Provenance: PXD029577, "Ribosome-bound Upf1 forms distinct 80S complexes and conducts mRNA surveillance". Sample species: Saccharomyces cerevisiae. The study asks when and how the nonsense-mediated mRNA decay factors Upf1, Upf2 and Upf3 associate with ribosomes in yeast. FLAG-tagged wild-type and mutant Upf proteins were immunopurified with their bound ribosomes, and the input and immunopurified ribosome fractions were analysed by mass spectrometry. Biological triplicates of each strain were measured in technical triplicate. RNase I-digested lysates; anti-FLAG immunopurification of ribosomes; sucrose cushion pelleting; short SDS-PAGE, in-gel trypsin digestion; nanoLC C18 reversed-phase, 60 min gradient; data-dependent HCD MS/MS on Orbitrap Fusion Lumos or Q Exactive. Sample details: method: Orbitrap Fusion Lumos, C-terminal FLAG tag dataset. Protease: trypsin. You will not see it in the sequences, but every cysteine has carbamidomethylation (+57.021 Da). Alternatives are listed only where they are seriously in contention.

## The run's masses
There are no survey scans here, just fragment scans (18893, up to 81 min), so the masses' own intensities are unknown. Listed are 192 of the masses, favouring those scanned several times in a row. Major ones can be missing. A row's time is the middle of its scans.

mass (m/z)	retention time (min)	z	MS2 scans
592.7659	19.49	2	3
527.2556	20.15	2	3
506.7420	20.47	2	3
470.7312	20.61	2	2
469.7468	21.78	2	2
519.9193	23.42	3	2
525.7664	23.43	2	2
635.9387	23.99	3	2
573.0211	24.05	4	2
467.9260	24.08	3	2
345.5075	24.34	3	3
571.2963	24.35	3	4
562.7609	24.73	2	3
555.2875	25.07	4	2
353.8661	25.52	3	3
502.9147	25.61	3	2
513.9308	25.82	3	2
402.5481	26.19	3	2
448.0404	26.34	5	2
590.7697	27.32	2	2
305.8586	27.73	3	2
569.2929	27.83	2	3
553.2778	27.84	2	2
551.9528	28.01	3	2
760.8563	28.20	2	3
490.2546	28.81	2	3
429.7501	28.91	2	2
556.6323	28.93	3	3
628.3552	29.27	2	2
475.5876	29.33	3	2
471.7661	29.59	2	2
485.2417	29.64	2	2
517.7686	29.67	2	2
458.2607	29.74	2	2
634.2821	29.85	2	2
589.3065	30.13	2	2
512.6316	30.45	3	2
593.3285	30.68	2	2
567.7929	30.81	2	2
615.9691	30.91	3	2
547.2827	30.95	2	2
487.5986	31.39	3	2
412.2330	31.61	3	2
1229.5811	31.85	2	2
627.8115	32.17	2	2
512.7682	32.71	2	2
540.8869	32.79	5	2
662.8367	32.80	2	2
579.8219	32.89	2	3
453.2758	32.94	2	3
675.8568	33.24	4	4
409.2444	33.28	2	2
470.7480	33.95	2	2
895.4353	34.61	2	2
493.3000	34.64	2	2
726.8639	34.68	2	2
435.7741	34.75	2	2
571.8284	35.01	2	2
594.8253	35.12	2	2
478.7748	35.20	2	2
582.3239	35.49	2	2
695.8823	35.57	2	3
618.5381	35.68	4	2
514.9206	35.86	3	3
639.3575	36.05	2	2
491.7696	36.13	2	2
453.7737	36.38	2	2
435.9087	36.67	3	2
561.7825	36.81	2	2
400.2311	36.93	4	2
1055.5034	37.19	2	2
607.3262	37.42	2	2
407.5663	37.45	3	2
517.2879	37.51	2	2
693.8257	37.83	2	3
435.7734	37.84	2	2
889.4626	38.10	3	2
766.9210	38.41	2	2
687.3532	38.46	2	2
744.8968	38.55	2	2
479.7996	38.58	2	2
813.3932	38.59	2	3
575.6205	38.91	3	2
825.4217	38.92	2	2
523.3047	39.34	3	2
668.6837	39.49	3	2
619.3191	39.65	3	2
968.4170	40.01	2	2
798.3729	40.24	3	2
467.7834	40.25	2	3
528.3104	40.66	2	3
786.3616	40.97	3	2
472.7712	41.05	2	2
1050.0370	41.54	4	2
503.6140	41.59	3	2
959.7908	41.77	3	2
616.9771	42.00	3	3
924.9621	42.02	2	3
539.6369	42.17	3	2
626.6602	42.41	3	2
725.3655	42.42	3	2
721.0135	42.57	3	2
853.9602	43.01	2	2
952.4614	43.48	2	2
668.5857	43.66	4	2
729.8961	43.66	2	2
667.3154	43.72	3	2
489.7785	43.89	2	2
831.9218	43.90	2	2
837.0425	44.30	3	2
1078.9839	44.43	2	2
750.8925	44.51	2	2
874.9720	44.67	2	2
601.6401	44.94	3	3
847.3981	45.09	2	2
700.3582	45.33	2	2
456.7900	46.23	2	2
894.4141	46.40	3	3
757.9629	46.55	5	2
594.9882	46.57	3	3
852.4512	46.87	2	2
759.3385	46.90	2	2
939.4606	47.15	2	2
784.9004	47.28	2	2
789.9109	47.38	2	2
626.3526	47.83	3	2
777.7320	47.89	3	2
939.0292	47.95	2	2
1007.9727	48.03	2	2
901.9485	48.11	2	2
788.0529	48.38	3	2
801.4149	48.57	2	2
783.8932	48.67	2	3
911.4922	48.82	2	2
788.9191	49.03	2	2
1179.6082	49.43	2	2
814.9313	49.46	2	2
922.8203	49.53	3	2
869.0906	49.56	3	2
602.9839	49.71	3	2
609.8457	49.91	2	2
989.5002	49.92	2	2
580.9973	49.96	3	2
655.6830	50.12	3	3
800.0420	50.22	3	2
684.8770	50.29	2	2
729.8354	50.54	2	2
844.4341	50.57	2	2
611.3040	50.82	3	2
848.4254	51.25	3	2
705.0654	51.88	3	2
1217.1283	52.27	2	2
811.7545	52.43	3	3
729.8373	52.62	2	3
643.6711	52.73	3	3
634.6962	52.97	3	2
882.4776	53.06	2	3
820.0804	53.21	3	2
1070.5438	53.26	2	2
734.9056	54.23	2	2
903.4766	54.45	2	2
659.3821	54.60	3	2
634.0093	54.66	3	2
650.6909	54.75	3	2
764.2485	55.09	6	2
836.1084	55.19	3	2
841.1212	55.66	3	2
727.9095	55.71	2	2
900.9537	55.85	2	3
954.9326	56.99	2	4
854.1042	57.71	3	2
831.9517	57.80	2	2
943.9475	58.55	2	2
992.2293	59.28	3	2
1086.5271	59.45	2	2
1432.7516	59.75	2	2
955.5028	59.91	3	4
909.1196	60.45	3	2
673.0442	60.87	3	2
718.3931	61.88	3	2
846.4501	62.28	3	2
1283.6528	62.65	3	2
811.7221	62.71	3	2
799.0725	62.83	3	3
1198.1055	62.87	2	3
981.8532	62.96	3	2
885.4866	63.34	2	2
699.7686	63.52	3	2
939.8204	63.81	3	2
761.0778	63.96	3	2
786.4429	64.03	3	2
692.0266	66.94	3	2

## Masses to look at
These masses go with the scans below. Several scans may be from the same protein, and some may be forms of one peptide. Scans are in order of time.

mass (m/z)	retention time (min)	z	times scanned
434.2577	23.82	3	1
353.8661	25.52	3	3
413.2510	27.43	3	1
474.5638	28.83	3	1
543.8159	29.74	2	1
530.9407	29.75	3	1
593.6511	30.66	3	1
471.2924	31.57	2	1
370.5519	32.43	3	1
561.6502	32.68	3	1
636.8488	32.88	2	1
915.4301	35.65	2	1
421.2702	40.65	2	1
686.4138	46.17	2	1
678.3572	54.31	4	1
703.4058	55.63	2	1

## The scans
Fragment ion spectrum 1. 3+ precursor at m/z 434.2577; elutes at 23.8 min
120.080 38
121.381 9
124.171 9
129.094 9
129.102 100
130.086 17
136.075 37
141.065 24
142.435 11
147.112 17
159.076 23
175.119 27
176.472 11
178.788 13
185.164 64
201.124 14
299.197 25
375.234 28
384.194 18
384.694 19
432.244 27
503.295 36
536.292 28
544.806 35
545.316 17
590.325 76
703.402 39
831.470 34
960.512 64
Matched peaks: 175.119 -> y1, 375.234 -> y3, 503.295 -> y4, 590.325 -> y5, 831.470 -> y7, 960.512 -> y8, 544.806 -> y9^2, 536.292 -> y9-NH3^2, 185.164 -> a2, 201.124 -> LS internal
Interpretation: VIKEQLSQSLR
Probability correct: 99%
Other possibilities: n/a

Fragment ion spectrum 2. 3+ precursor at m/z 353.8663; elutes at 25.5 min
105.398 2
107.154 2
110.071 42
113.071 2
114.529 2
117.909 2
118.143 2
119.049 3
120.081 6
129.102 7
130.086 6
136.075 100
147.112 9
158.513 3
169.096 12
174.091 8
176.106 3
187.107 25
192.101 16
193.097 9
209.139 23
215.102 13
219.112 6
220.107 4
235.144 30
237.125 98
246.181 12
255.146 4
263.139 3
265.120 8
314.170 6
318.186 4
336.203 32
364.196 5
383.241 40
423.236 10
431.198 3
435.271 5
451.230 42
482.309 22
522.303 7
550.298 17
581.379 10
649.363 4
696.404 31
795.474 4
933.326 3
Matched peaks: 147.112 -> y1, 246.181 -> y2, 383.241 -> y3, 482.309 -> y4, 581.379 -> y5, 696.404 -> y6, 795.474 -> y7, 265.120 -> b2, 129.102 -> y1-H2O, 130.086 -> y1-NH3, 237.125 -> a2, 187.107 -> VD-CO internal, 215.102 -> VD internal, 235.144 -> YV-CO internal, 263.139 -> YV internal, 314.170 -> VDV internal, 336.203 -> VVH internal, 435.271 -> VVHV internal, 451.230 -> DVVH internal, 110.071 -> imm(H), 136.075 -> imm(Y)
Interpretation: TYVDVVHVK
Probability correct: 99%
Other possibilities: n/a

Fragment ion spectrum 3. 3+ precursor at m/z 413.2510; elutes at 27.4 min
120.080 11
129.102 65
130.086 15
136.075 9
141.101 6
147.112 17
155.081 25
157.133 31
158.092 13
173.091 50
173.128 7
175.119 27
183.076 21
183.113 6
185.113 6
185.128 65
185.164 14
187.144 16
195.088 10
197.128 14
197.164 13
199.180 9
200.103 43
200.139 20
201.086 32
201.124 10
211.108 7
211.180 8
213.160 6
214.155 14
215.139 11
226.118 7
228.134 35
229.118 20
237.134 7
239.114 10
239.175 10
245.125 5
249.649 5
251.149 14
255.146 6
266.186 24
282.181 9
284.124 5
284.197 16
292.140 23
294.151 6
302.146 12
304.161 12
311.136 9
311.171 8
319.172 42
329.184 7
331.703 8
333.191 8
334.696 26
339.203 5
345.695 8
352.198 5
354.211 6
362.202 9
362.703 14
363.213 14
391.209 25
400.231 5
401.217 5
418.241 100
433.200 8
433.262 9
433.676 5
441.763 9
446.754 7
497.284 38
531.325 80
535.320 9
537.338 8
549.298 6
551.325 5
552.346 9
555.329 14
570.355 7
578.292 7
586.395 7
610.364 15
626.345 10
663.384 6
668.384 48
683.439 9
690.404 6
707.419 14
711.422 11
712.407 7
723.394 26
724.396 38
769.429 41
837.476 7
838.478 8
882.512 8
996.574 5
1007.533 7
Matched peaks: 175.119 -> y1, 319.172 -> y3, 418.241 -> y4, 531.325 -> y5, 668.384 -> y6, 334.696 -> y6^2, 769.429 -> y7, 882.512 -> y8, 441.763 -> y8^2, 996.574 -> y9, 555.329 -> y10^2, 570.355 -> b5, 707.419 -> b6, 354.211 -> b6^2, 158.092 -> y1-NH3, 245.125 -> y2-NH3, 302.146 -> y3-NH3, 400.231 -> y4-H2O, 401.217 -> y4-NH3, 339.203 -> b3-NH3, 552.346 -> b5-H2O, 690.404 -> b6-NH3, 345.695 -> b6-NH3^2, 311.171 -> NLT-H2O internal, 329.184 -> NLT internal, 352.198 -> LTH internal
Interpretation: KLNLTHLVGSR
Probability correct: 99%
Other possibilities: n/a

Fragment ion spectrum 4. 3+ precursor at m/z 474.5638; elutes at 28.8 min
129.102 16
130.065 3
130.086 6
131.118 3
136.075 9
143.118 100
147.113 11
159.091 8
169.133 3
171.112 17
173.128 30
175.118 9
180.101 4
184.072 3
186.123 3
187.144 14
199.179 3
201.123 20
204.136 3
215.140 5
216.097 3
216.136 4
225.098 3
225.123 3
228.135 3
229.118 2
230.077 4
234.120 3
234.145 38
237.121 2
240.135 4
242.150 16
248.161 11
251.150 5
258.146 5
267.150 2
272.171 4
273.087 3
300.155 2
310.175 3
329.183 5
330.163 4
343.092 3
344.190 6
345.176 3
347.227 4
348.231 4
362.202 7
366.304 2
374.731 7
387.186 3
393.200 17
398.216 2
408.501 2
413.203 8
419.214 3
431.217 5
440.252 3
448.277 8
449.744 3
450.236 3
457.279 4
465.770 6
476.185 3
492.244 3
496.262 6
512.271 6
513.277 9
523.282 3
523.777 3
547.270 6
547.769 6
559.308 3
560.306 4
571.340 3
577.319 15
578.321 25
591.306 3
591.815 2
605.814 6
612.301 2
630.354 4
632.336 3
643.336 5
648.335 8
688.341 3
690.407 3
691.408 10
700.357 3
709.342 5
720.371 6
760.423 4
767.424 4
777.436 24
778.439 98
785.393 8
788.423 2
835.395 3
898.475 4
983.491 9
Matched peaks: 147.113 -> y1, 204.136 -> y2, 225.123 -> y5^2, 648.335 -> y7, 785.393 -> y8, 393.200 -> y8^2, 898.475 -> y9, 449.744 -> y9^2, 523.282 -> y10^2, 230.077 -> b2, 129.102 -> y1-H2O, 130.086 -> y1-NH3, 186.123 -> y2-H2O
Interpretation: NDFFIHAQTGSGK
Probability correct: 90%
Other possibilities: n/a

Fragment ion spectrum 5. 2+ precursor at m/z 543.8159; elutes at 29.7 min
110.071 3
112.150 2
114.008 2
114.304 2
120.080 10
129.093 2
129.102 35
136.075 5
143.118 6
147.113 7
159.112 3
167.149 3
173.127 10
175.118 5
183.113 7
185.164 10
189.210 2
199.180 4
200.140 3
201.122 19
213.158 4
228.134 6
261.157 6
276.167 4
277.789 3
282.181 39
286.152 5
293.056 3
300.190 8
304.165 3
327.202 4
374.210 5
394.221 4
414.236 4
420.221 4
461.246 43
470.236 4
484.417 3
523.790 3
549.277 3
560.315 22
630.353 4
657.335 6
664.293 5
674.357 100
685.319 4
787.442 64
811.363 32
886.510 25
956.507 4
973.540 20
Matched peaks: 175.118 -> y1, 276.167 -> y2, 787.442 -> y8, 394.221 -> y8^2, 886.510 -> y9, 973.540 -> y10, 201.122 -> b2, 300.190 -> b3, 956.507 -> y10-NH3, 183.113 -> b2-H2O, 282.181 -> b3-H2O, 173.127 -> a2
Interpretation: LSVSKAGAPTR
Probability correct: 99%
Other possibilities: n/a

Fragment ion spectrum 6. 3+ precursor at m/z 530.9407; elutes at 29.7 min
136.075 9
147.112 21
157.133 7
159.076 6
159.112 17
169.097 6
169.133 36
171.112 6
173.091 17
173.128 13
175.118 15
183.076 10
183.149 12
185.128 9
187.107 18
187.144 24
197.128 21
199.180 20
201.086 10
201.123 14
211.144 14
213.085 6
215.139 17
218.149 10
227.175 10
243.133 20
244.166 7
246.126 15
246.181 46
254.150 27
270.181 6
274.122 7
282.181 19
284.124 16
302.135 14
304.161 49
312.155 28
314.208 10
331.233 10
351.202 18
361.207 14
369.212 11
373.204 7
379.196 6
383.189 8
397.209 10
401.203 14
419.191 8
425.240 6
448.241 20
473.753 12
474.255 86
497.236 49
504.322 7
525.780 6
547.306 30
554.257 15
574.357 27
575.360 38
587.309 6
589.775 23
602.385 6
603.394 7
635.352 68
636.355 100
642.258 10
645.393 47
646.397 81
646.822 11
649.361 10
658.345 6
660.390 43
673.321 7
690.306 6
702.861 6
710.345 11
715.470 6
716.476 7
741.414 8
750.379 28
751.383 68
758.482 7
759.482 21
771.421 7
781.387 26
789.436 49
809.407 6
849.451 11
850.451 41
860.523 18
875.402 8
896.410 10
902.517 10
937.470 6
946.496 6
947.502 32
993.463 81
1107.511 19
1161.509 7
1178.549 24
Matched peaks: 175.118 -> y1, 304.161 -> y2, 419.191 -> y3, 710.345 -> y5, 781.387 -> y6, 896.410 -> y7, 993.463 -> y8, 497.236 -> y8^2, 1107.511 -> y9, 554.257 -> y9^2, 1178.549 -> y10, 589.775 -> y10^2, 702.861 -> y12^2, 187.107 -> b2, 1161.509 -> y10-NH3, 169.097 -> b2-H2O, 282.181 -> b3-H2O, 159.112 -> a2, 284.124 -> PDA internal, 314.208 -> SLI internal, 690.306 -> PDAYKD internal, 136.075 -> imm(Y)
Interpretation: VSLIANPDAYKDER
Probability correct: 99%
Other possibilities: n/a
Likely co-fragmented peptide: EATIAGSVLAK [z=2] - 147.112 -> y1, 201.086 -> b2, 218.149 -> y2, 302.135 -> b3, 331.233 -> y3, 574.357 -> y6, 645.393 -> y7, 758.482 -> y8

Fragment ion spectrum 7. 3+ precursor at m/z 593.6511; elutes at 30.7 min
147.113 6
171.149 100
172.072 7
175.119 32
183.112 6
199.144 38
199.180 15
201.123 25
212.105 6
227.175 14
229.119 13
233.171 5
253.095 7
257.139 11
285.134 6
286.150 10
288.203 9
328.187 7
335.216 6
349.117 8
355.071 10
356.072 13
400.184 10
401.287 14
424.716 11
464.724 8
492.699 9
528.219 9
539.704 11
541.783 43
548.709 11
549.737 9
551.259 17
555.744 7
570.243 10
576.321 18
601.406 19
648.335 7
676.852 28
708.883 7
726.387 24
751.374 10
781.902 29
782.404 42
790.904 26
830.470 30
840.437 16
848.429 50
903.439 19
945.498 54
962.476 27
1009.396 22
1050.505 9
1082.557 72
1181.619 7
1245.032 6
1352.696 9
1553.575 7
Matched peaks: 175.119 -> y1, 288.203 -> y2, 401.287 -> y3, 601.406 -> y5, 830.470 -> y7, 945.498 -> y8, 1082.557 -> y9, 541.783 -> y9^2, 1181.619 -> y10, 648.335 -> y11^2, 1352.696 -> y12, 676.852 -> y12^2, 726.387 -> y13^2, 790.904 -> y14^2, 840.437 -> y15^2, 199.144 -> b2, 328.187 -> b3, 781.902 -> y14-H2O^2, 171.149 -> a2, 172.072 -> GN internal, 183.112 -> TV-H2O internal, 199.180 -> II-CO internal, 201.123 -> TV internal, 227.175 -> II internal, 229.119 -> VE internal, 253.095 -> HD internal, 400.184 -> EVGN internal, 782.404 -> y14-H2O^2+i
Interpretation: VVEVGNVHDNDTVIIR
Probability correct: 99%
Other possibilities: n/a

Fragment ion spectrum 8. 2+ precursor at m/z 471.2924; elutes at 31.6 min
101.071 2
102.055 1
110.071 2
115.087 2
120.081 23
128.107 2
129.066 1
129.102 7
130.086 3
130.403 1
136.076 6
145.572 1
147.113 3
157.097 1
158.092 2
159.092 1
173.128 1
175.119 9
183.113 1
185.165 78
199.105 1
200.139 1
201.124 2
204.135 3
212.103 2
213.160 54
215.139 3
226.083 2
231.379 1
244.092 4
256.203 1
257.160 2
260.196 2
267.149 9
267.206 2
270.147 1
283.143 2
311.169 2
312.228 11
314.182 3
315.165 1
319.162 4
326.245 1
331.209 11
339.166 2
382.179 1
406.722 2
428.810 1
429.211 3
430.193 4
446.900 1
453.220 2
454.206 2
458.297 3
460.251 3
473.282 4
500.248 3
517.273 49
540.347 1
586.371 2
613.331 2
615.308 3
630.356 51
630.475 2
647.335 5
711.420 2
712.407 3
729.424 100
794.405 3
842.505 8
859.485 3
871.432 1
Matched peaks: 175.119 -> y1, 331.209 -> y3, 460.251 -> y4, 517.273 -> y5, 630.356 -> y6, 729.424 -> y7, 842.505 -> y8, 213.160 -> b2, 312.228 -> b3, 158.092 -> y1-NH3, 257.160 -> y2-NH3, 314.182 -> y3-NH3, 500.248 -> y5-NH3, 613.331 -> y6-NH3, 711.420 -> y7-H2O, 185.165 -> a2, 129.102 -> GV-CO internal, 157.097 -> GV internal, 226.083 -> GEG-H2O internal, 244.092 -> GEG internal, 326.245 -> IVL internal, 102.055 -> imm(E)
Interpretation: VIVLGEGVR
Probability correct: 99%
Other possibilities: n/a

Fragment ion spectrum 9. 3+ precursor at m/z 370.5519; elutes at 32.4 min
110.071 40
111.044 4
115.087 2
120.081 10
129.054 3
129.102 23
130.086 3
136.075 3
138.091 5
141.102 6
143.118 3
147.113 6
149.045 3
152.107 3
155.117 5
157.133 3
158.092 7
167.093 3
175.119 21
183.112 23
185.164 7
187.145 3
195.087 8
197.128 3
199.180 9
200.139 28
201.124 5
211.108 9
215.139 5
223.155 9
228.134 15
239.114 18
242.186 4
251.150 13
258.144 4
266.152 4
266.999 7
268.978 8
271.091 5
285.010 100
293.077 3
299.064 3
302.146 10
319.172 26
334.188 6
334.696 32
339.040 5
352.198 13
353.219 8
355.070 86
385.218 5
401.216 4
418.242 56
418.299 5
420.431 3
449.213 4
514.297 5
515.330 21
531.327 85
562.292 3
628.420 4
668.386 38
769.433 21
Relative to scan 3, the neutral mass is about 128.10 Da lighter. Recurring here: that scan's y1, y3, y4, y5, y6, y6^2 and y7.
Matched peaks: 175.119 -> y1, 319.172 -> y3, 418.242 -> y4, 531.327 -> y5, 668.386 -> y6, 334.696 -> y6^2, 769.433 -> y7, 385.218 -> y7^2, 228.134 -> b2, 158.092 -> y1-NH3, 302.146 -> y3-NH3, 401.216 -> y4-NH3, 514.297 -> y5-NH3, 211.108 -> b2-NH3, 200.139 -> a2, 187.145 -> LT-CO internal, 197.128 -> LT-H2O internal, 215.139 -> LT internal, 223.155 -> HL-CO internal, 239.114 -> TH internal, 251.150 -> HL internal, 334.188 -> LTH-H2O internal, 352.198 -> LTH internal, 110.071 -> imm(H)
Interpretation: LNLTHLVGSR
Probability correct: 99%
Other possibilities: n/a

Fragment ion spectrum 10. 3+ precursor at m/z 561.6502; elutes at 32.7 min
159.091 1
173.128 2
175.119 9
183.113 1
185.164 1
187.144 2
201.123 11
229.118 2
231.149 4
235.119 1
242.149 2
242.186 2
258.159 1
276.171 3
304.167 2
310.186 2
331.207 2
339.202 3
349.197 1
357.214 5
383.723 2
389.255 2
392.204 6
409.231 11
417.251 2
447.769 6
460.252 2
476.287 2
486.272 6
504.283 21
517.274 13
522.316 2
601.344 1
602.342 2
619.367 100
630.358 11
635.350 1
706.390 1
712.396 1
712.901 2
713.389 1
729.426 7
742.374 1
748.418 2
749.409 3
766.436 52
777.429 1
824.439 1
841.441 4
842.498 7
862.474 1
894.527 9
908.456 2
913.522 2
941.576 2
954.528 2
Against scan 8, the neutral mass is about 741.36 Da heavier. Recurring here: scan 8's y1, y3, y4, y5, y6 and y7. Shifted by that mass: scan 8's b2 to 954.528 (b8 here).
Matched peaks: 175.119 -> y1, 331.207 -> y3, 460.252 -> y4, 517.274 -> y5, 630.358 -> y6, 729.426 -> y7, 941.576 -> y9, 242.149 -> b2, 742.374 -> b6, 841.441 -> b7, 954.528 -> b8, 712.396 -> y7-NH3
Interpretation: LQQEDKVIVLGEGVR
Probability correct: 99%
Other possibilities: n/a

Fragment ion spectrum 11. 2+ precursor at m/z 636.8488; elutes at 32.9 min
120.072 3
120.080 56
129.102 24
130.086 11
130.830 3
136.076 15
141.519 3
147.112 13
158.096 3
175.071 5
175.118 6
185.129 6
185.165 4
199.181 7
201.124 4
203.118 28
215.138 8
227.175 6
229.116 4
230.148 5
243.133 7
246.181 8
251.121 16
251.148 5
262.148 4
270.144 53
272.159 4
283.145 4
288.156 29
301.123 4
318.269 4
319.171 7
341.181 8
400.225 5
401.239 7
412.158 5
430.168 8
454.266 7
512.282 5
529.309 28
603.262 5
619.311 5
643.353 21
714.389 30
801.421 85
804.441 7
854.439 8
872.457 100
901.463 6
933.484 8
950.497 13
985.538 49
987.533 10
Matched peaks: 175.118 -> y1, 262.148 -> y2, 319.171 -> y3, 529.309 -> y5, 643.353 -> y6, 714.389 -> y7, 801.421 -> y8, 872.457 -> y9, 985.538 -> y10, 175.071 -> b2, 288.156 -> b3, 401.239 -> b4, 512.282 -> y5-NH3, 854.439 -> y9-H2O, 270.144 -> b3-H2O, 454.266 -> b5-H2O, 185.129 -> LA internal, 199.181 -> IL-CO internal, 201.124 -> SI internal, 227.175 -> IL internal, 272.159 -> LAS internal
Interpretation: SSILASANPIGSR
Probability correct: 99%
Other possibilities: n/a

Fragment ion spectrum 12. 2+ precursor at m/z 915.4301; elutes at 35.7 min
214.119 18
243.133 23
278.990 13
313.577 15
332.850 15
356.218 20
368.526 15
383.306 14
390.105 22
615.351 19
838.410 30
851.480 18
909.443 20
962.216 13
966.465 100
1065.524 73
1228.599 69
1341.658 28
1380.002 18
Matched peaks: 838.410 -> y7, 909.443 -> y8, 966.465 -> y9, 1065.524 -> y10, 1228.599 -> y11, 1341.658 -> y12, 214.119 -> b2, 243.133 -> EL internal, 390.105 -> NCD internal
Interpretation: VNCDLYVGASGNELYR
Probability correct: 90%
Other possibilities: n/a

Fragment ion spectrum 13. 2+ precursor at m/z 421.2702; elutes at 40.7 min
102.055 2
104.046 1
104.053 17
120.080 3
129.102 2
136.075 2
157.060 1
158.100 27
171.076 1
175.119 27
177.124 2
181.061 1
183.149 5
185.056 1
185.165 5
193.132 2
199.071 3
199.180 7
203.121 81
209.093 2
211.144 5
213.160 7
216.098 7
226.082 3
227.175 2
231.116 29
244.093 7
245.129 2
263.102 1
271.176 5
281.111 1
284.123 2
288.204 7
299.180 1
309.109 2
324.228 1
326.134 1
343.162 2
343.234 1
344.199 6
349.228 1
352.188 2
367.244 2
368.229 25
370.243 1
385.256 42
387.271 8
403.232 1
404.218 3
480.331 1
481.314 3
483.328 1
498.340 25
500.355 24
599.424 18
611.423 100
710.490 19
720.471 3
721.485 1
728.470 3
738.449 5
Matched peaks: 175.119 -> y1, 288.204 -> y2, 385.256 -> y3, 498.340 -> y4, 611.423 -> y5, 710.490 -> y6, 231.116 -> b2, 344.199 -> b3, 271.176 -> y2-NH3, 367.244 -> y3-H2O, 368.229 -> y3-NH3, 480.331 -> y4-H2O, 481.314 -> y4-NH3, 203.121 -> a2, 183.149 -> IP-CO internal, 185.165 -> VL-CO internal, 199.180 -> LI-CO internal, 211.144 -> IP internal, 213.160 -> VL internal, 227.175 -> LI internal, 324.228 -> LIP internal, 104.053 -> imm(M)
Interpretation: MVLIPIR
Probability correct: 99%
Other possibilities: n/a

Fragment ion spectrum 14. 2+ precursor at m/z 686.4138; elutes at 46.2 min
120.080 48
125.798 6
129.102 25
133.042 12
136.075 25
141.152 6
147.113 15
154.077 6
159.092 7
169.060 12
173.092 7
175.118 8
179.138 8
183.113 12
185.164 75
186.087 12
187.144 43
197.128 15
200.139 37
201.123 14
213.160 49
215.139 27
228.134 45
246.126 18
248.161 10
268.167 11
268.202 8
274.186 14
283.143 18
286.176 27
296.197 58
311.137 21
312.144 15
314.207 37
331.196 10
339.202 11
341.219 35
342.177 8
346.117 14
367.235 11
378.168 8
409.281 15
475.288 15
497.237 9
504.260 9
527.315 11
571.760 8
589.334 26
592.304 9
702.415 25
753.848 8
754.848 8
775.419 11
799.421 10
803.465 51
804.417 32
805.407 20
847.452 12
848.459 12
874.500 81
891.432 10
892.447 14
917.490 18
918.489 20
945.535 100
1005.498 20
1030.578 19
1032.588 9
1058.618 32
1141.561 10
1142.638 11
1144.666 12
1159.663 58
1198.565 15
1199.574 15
Matched peaks: 147.113 -> y1, 248.161 -> y2, 475.288 -> y4, 589.334 -> y5, 702.415 -> y6, 803.465 -> y7, 874.500 -> y8, 945.535 -> y9, 1058.618 -> y10, 1159.663 -> y11, 213.160 -> b2, 314.207 -> b3, 129.102 -> y1-H2O, 1142.638 -> y11-NH3, 296.197 -> b3-H2O, 409.281 -> b4-H2O, 185.164 -> a2, 173.092 -> AT internal, 183.113 -> VT-H2O internal, 187.144 -> TL-CO internal, 197.128 -> TL-H2O internal, 200.139 -> LN-CO internal, 201.123 -> VT internal, 215.139 -> TL internal, 228.134 -> LN internal, 268.167 -> TLA-H2O internal, 286.176 -> TLA internal, 342.177 -> LNN internal
Interpretation: LVTLAATLNNITK
Probability correct: 99%
Other possibilities: n/a

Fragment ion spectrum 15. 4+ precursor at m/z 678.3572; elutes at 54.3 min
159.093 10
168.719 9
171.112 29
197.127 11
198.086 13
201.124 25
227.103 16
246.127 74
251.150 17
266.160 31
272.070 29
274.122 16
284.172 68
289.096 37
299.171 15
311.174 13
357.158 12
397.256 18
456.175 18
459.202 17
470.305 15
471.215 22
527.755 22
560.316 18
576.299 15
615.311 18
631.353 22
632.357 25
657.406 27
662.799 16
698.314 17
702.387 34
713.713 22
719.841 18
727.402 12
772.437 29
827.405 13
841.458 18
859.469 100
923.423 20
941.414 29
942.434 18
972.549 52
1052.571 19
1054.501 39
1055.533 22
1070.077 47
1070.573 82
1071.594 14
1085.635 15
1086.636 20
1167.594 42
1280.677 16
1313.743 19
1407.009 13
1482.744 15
Matched peaks: 284.172 -> y2, 397.256 -> y3, 657.406 -> y5, 772.437 -> y6, 859.469 -> y7, 972.549 -> y8, 1085.635 -> y9, 1313.743 -> y11, 1070.077 -> y18^2, 713.713 -> y18^3, 171.112 -> b2, 299.171 -> b3, 459.202 -> b4, 266.160 -> y2-H2O, 841.458 -> y7-H2O, 456.175 -> PEND internal, 1070.573 -> y18^2+i, 1086.636 -> y9+i
Interpretation: AVQCIPENDELKDILISDFLIHK
Probability correct: 99%
Other possibilities: n/a

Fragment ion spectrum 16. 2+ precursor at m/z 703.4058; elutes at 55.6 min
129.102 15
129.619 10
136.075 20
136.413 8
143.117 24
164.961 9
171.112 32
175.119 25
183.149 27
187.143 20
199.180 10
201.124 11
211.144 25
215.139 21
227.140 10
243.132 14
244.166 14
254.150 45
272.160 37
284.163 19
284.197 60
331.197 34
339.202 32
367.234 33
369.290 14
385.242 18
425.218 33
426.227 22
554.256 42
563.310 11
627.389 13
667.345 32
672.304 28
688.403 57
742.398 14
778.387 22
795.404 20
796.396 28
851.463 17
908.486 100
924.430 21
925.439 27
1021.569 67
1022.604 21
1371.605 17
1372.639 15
Matched peaks: 244.166 -> y2, 331.197 -> y3, 688.403 -> y6, 851.463 -> y7, 908.486 -> y8, 1021.569 -> y9, 171.112 -> b2, 272.160 -> b3, 385.242 -> b4, 129.102 -> y1-H2O, 227.140 -> y2-NH3, 254.150 -> b3-H2O, 367.234 -> b4-H2O, 143.117 -> a2, 183.149 -> PL-CO internal, 187.143 -> IT-CO internal, 211.144 -> PL internal, 215.139 -> IT internal, 284.197 -> LLG internal, 136.075 -> imm(Y)
Interpretation: GITLLGYPLFSPK
Probability correct: 99%
Other possibilities: n/a

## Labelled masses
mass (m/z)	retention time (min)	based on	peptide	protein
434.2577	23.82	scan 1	VIKEQLSQSLR	DBP7
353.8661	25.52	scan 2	TYVDVVHVK	MCM4
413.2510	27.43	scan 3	KLNLTHLVGSR	ENP2
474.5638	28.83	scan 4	NDFFIHAQTGSGK	DBP7
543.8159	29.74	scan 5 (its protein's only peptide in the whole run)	LSVSKAGAPTR	PAH1 (rests on one peptide)
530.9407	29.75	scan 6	VSLIANPDAYKDER	ENP2
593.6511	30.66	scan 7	VVEVGNVHDNDTVIIR	STE5
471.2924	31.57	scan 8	VIVLGEGVR	MCM4
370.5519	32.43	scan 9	LNLTHLVGSR	ENP2
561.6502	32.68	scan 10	LQQEDKVIVLGEGVR	MCM4
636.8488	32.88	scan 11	SSILASANPIGSR	MCM4
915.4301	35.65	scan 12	VNCDLYVGASGNELYR	ENP2
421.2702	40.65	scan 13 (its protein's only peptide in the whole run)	MVLIPIR	YIP1 (rests on one peptide)
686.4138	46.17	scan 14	LVTLAATLNNITK	DBP7
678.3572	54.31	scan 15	AVQCIPENDELKDILISDFLIHK	STE5
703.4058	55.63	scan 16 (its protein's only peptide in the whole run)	GITLLGYPLFSPK	SPO73 (rests on one peptide)

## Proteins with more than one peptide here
- Scans 1, 4 and 14: 3 peptides of ATP-dependent RNA helicase DBP7 (DBP7, P36120). These scans cover residues 185-197, 292-302 and 403-415 of its 742 residues.
- Scans 2, 8, 10 and 11: 4 peptides of DNA replication licensing factor MCM4 (MCM4, P30665). These scans cover residues 459-467, 669-681 and 910-924 of its 933 residues.
- Scans 3, 6, 9 and 12: 4 peptides of Ribosome biogenesis protein ENP2 (ENP2, P48234). These scans cover residues 149-164, 385-395 and 414-427 of its 707 residues.
- Scans 7 and 15: 2 peptides of Protein STE5 (STE5, P32917). These scans cover residues 236-258 and 555-570 of its 917 residues.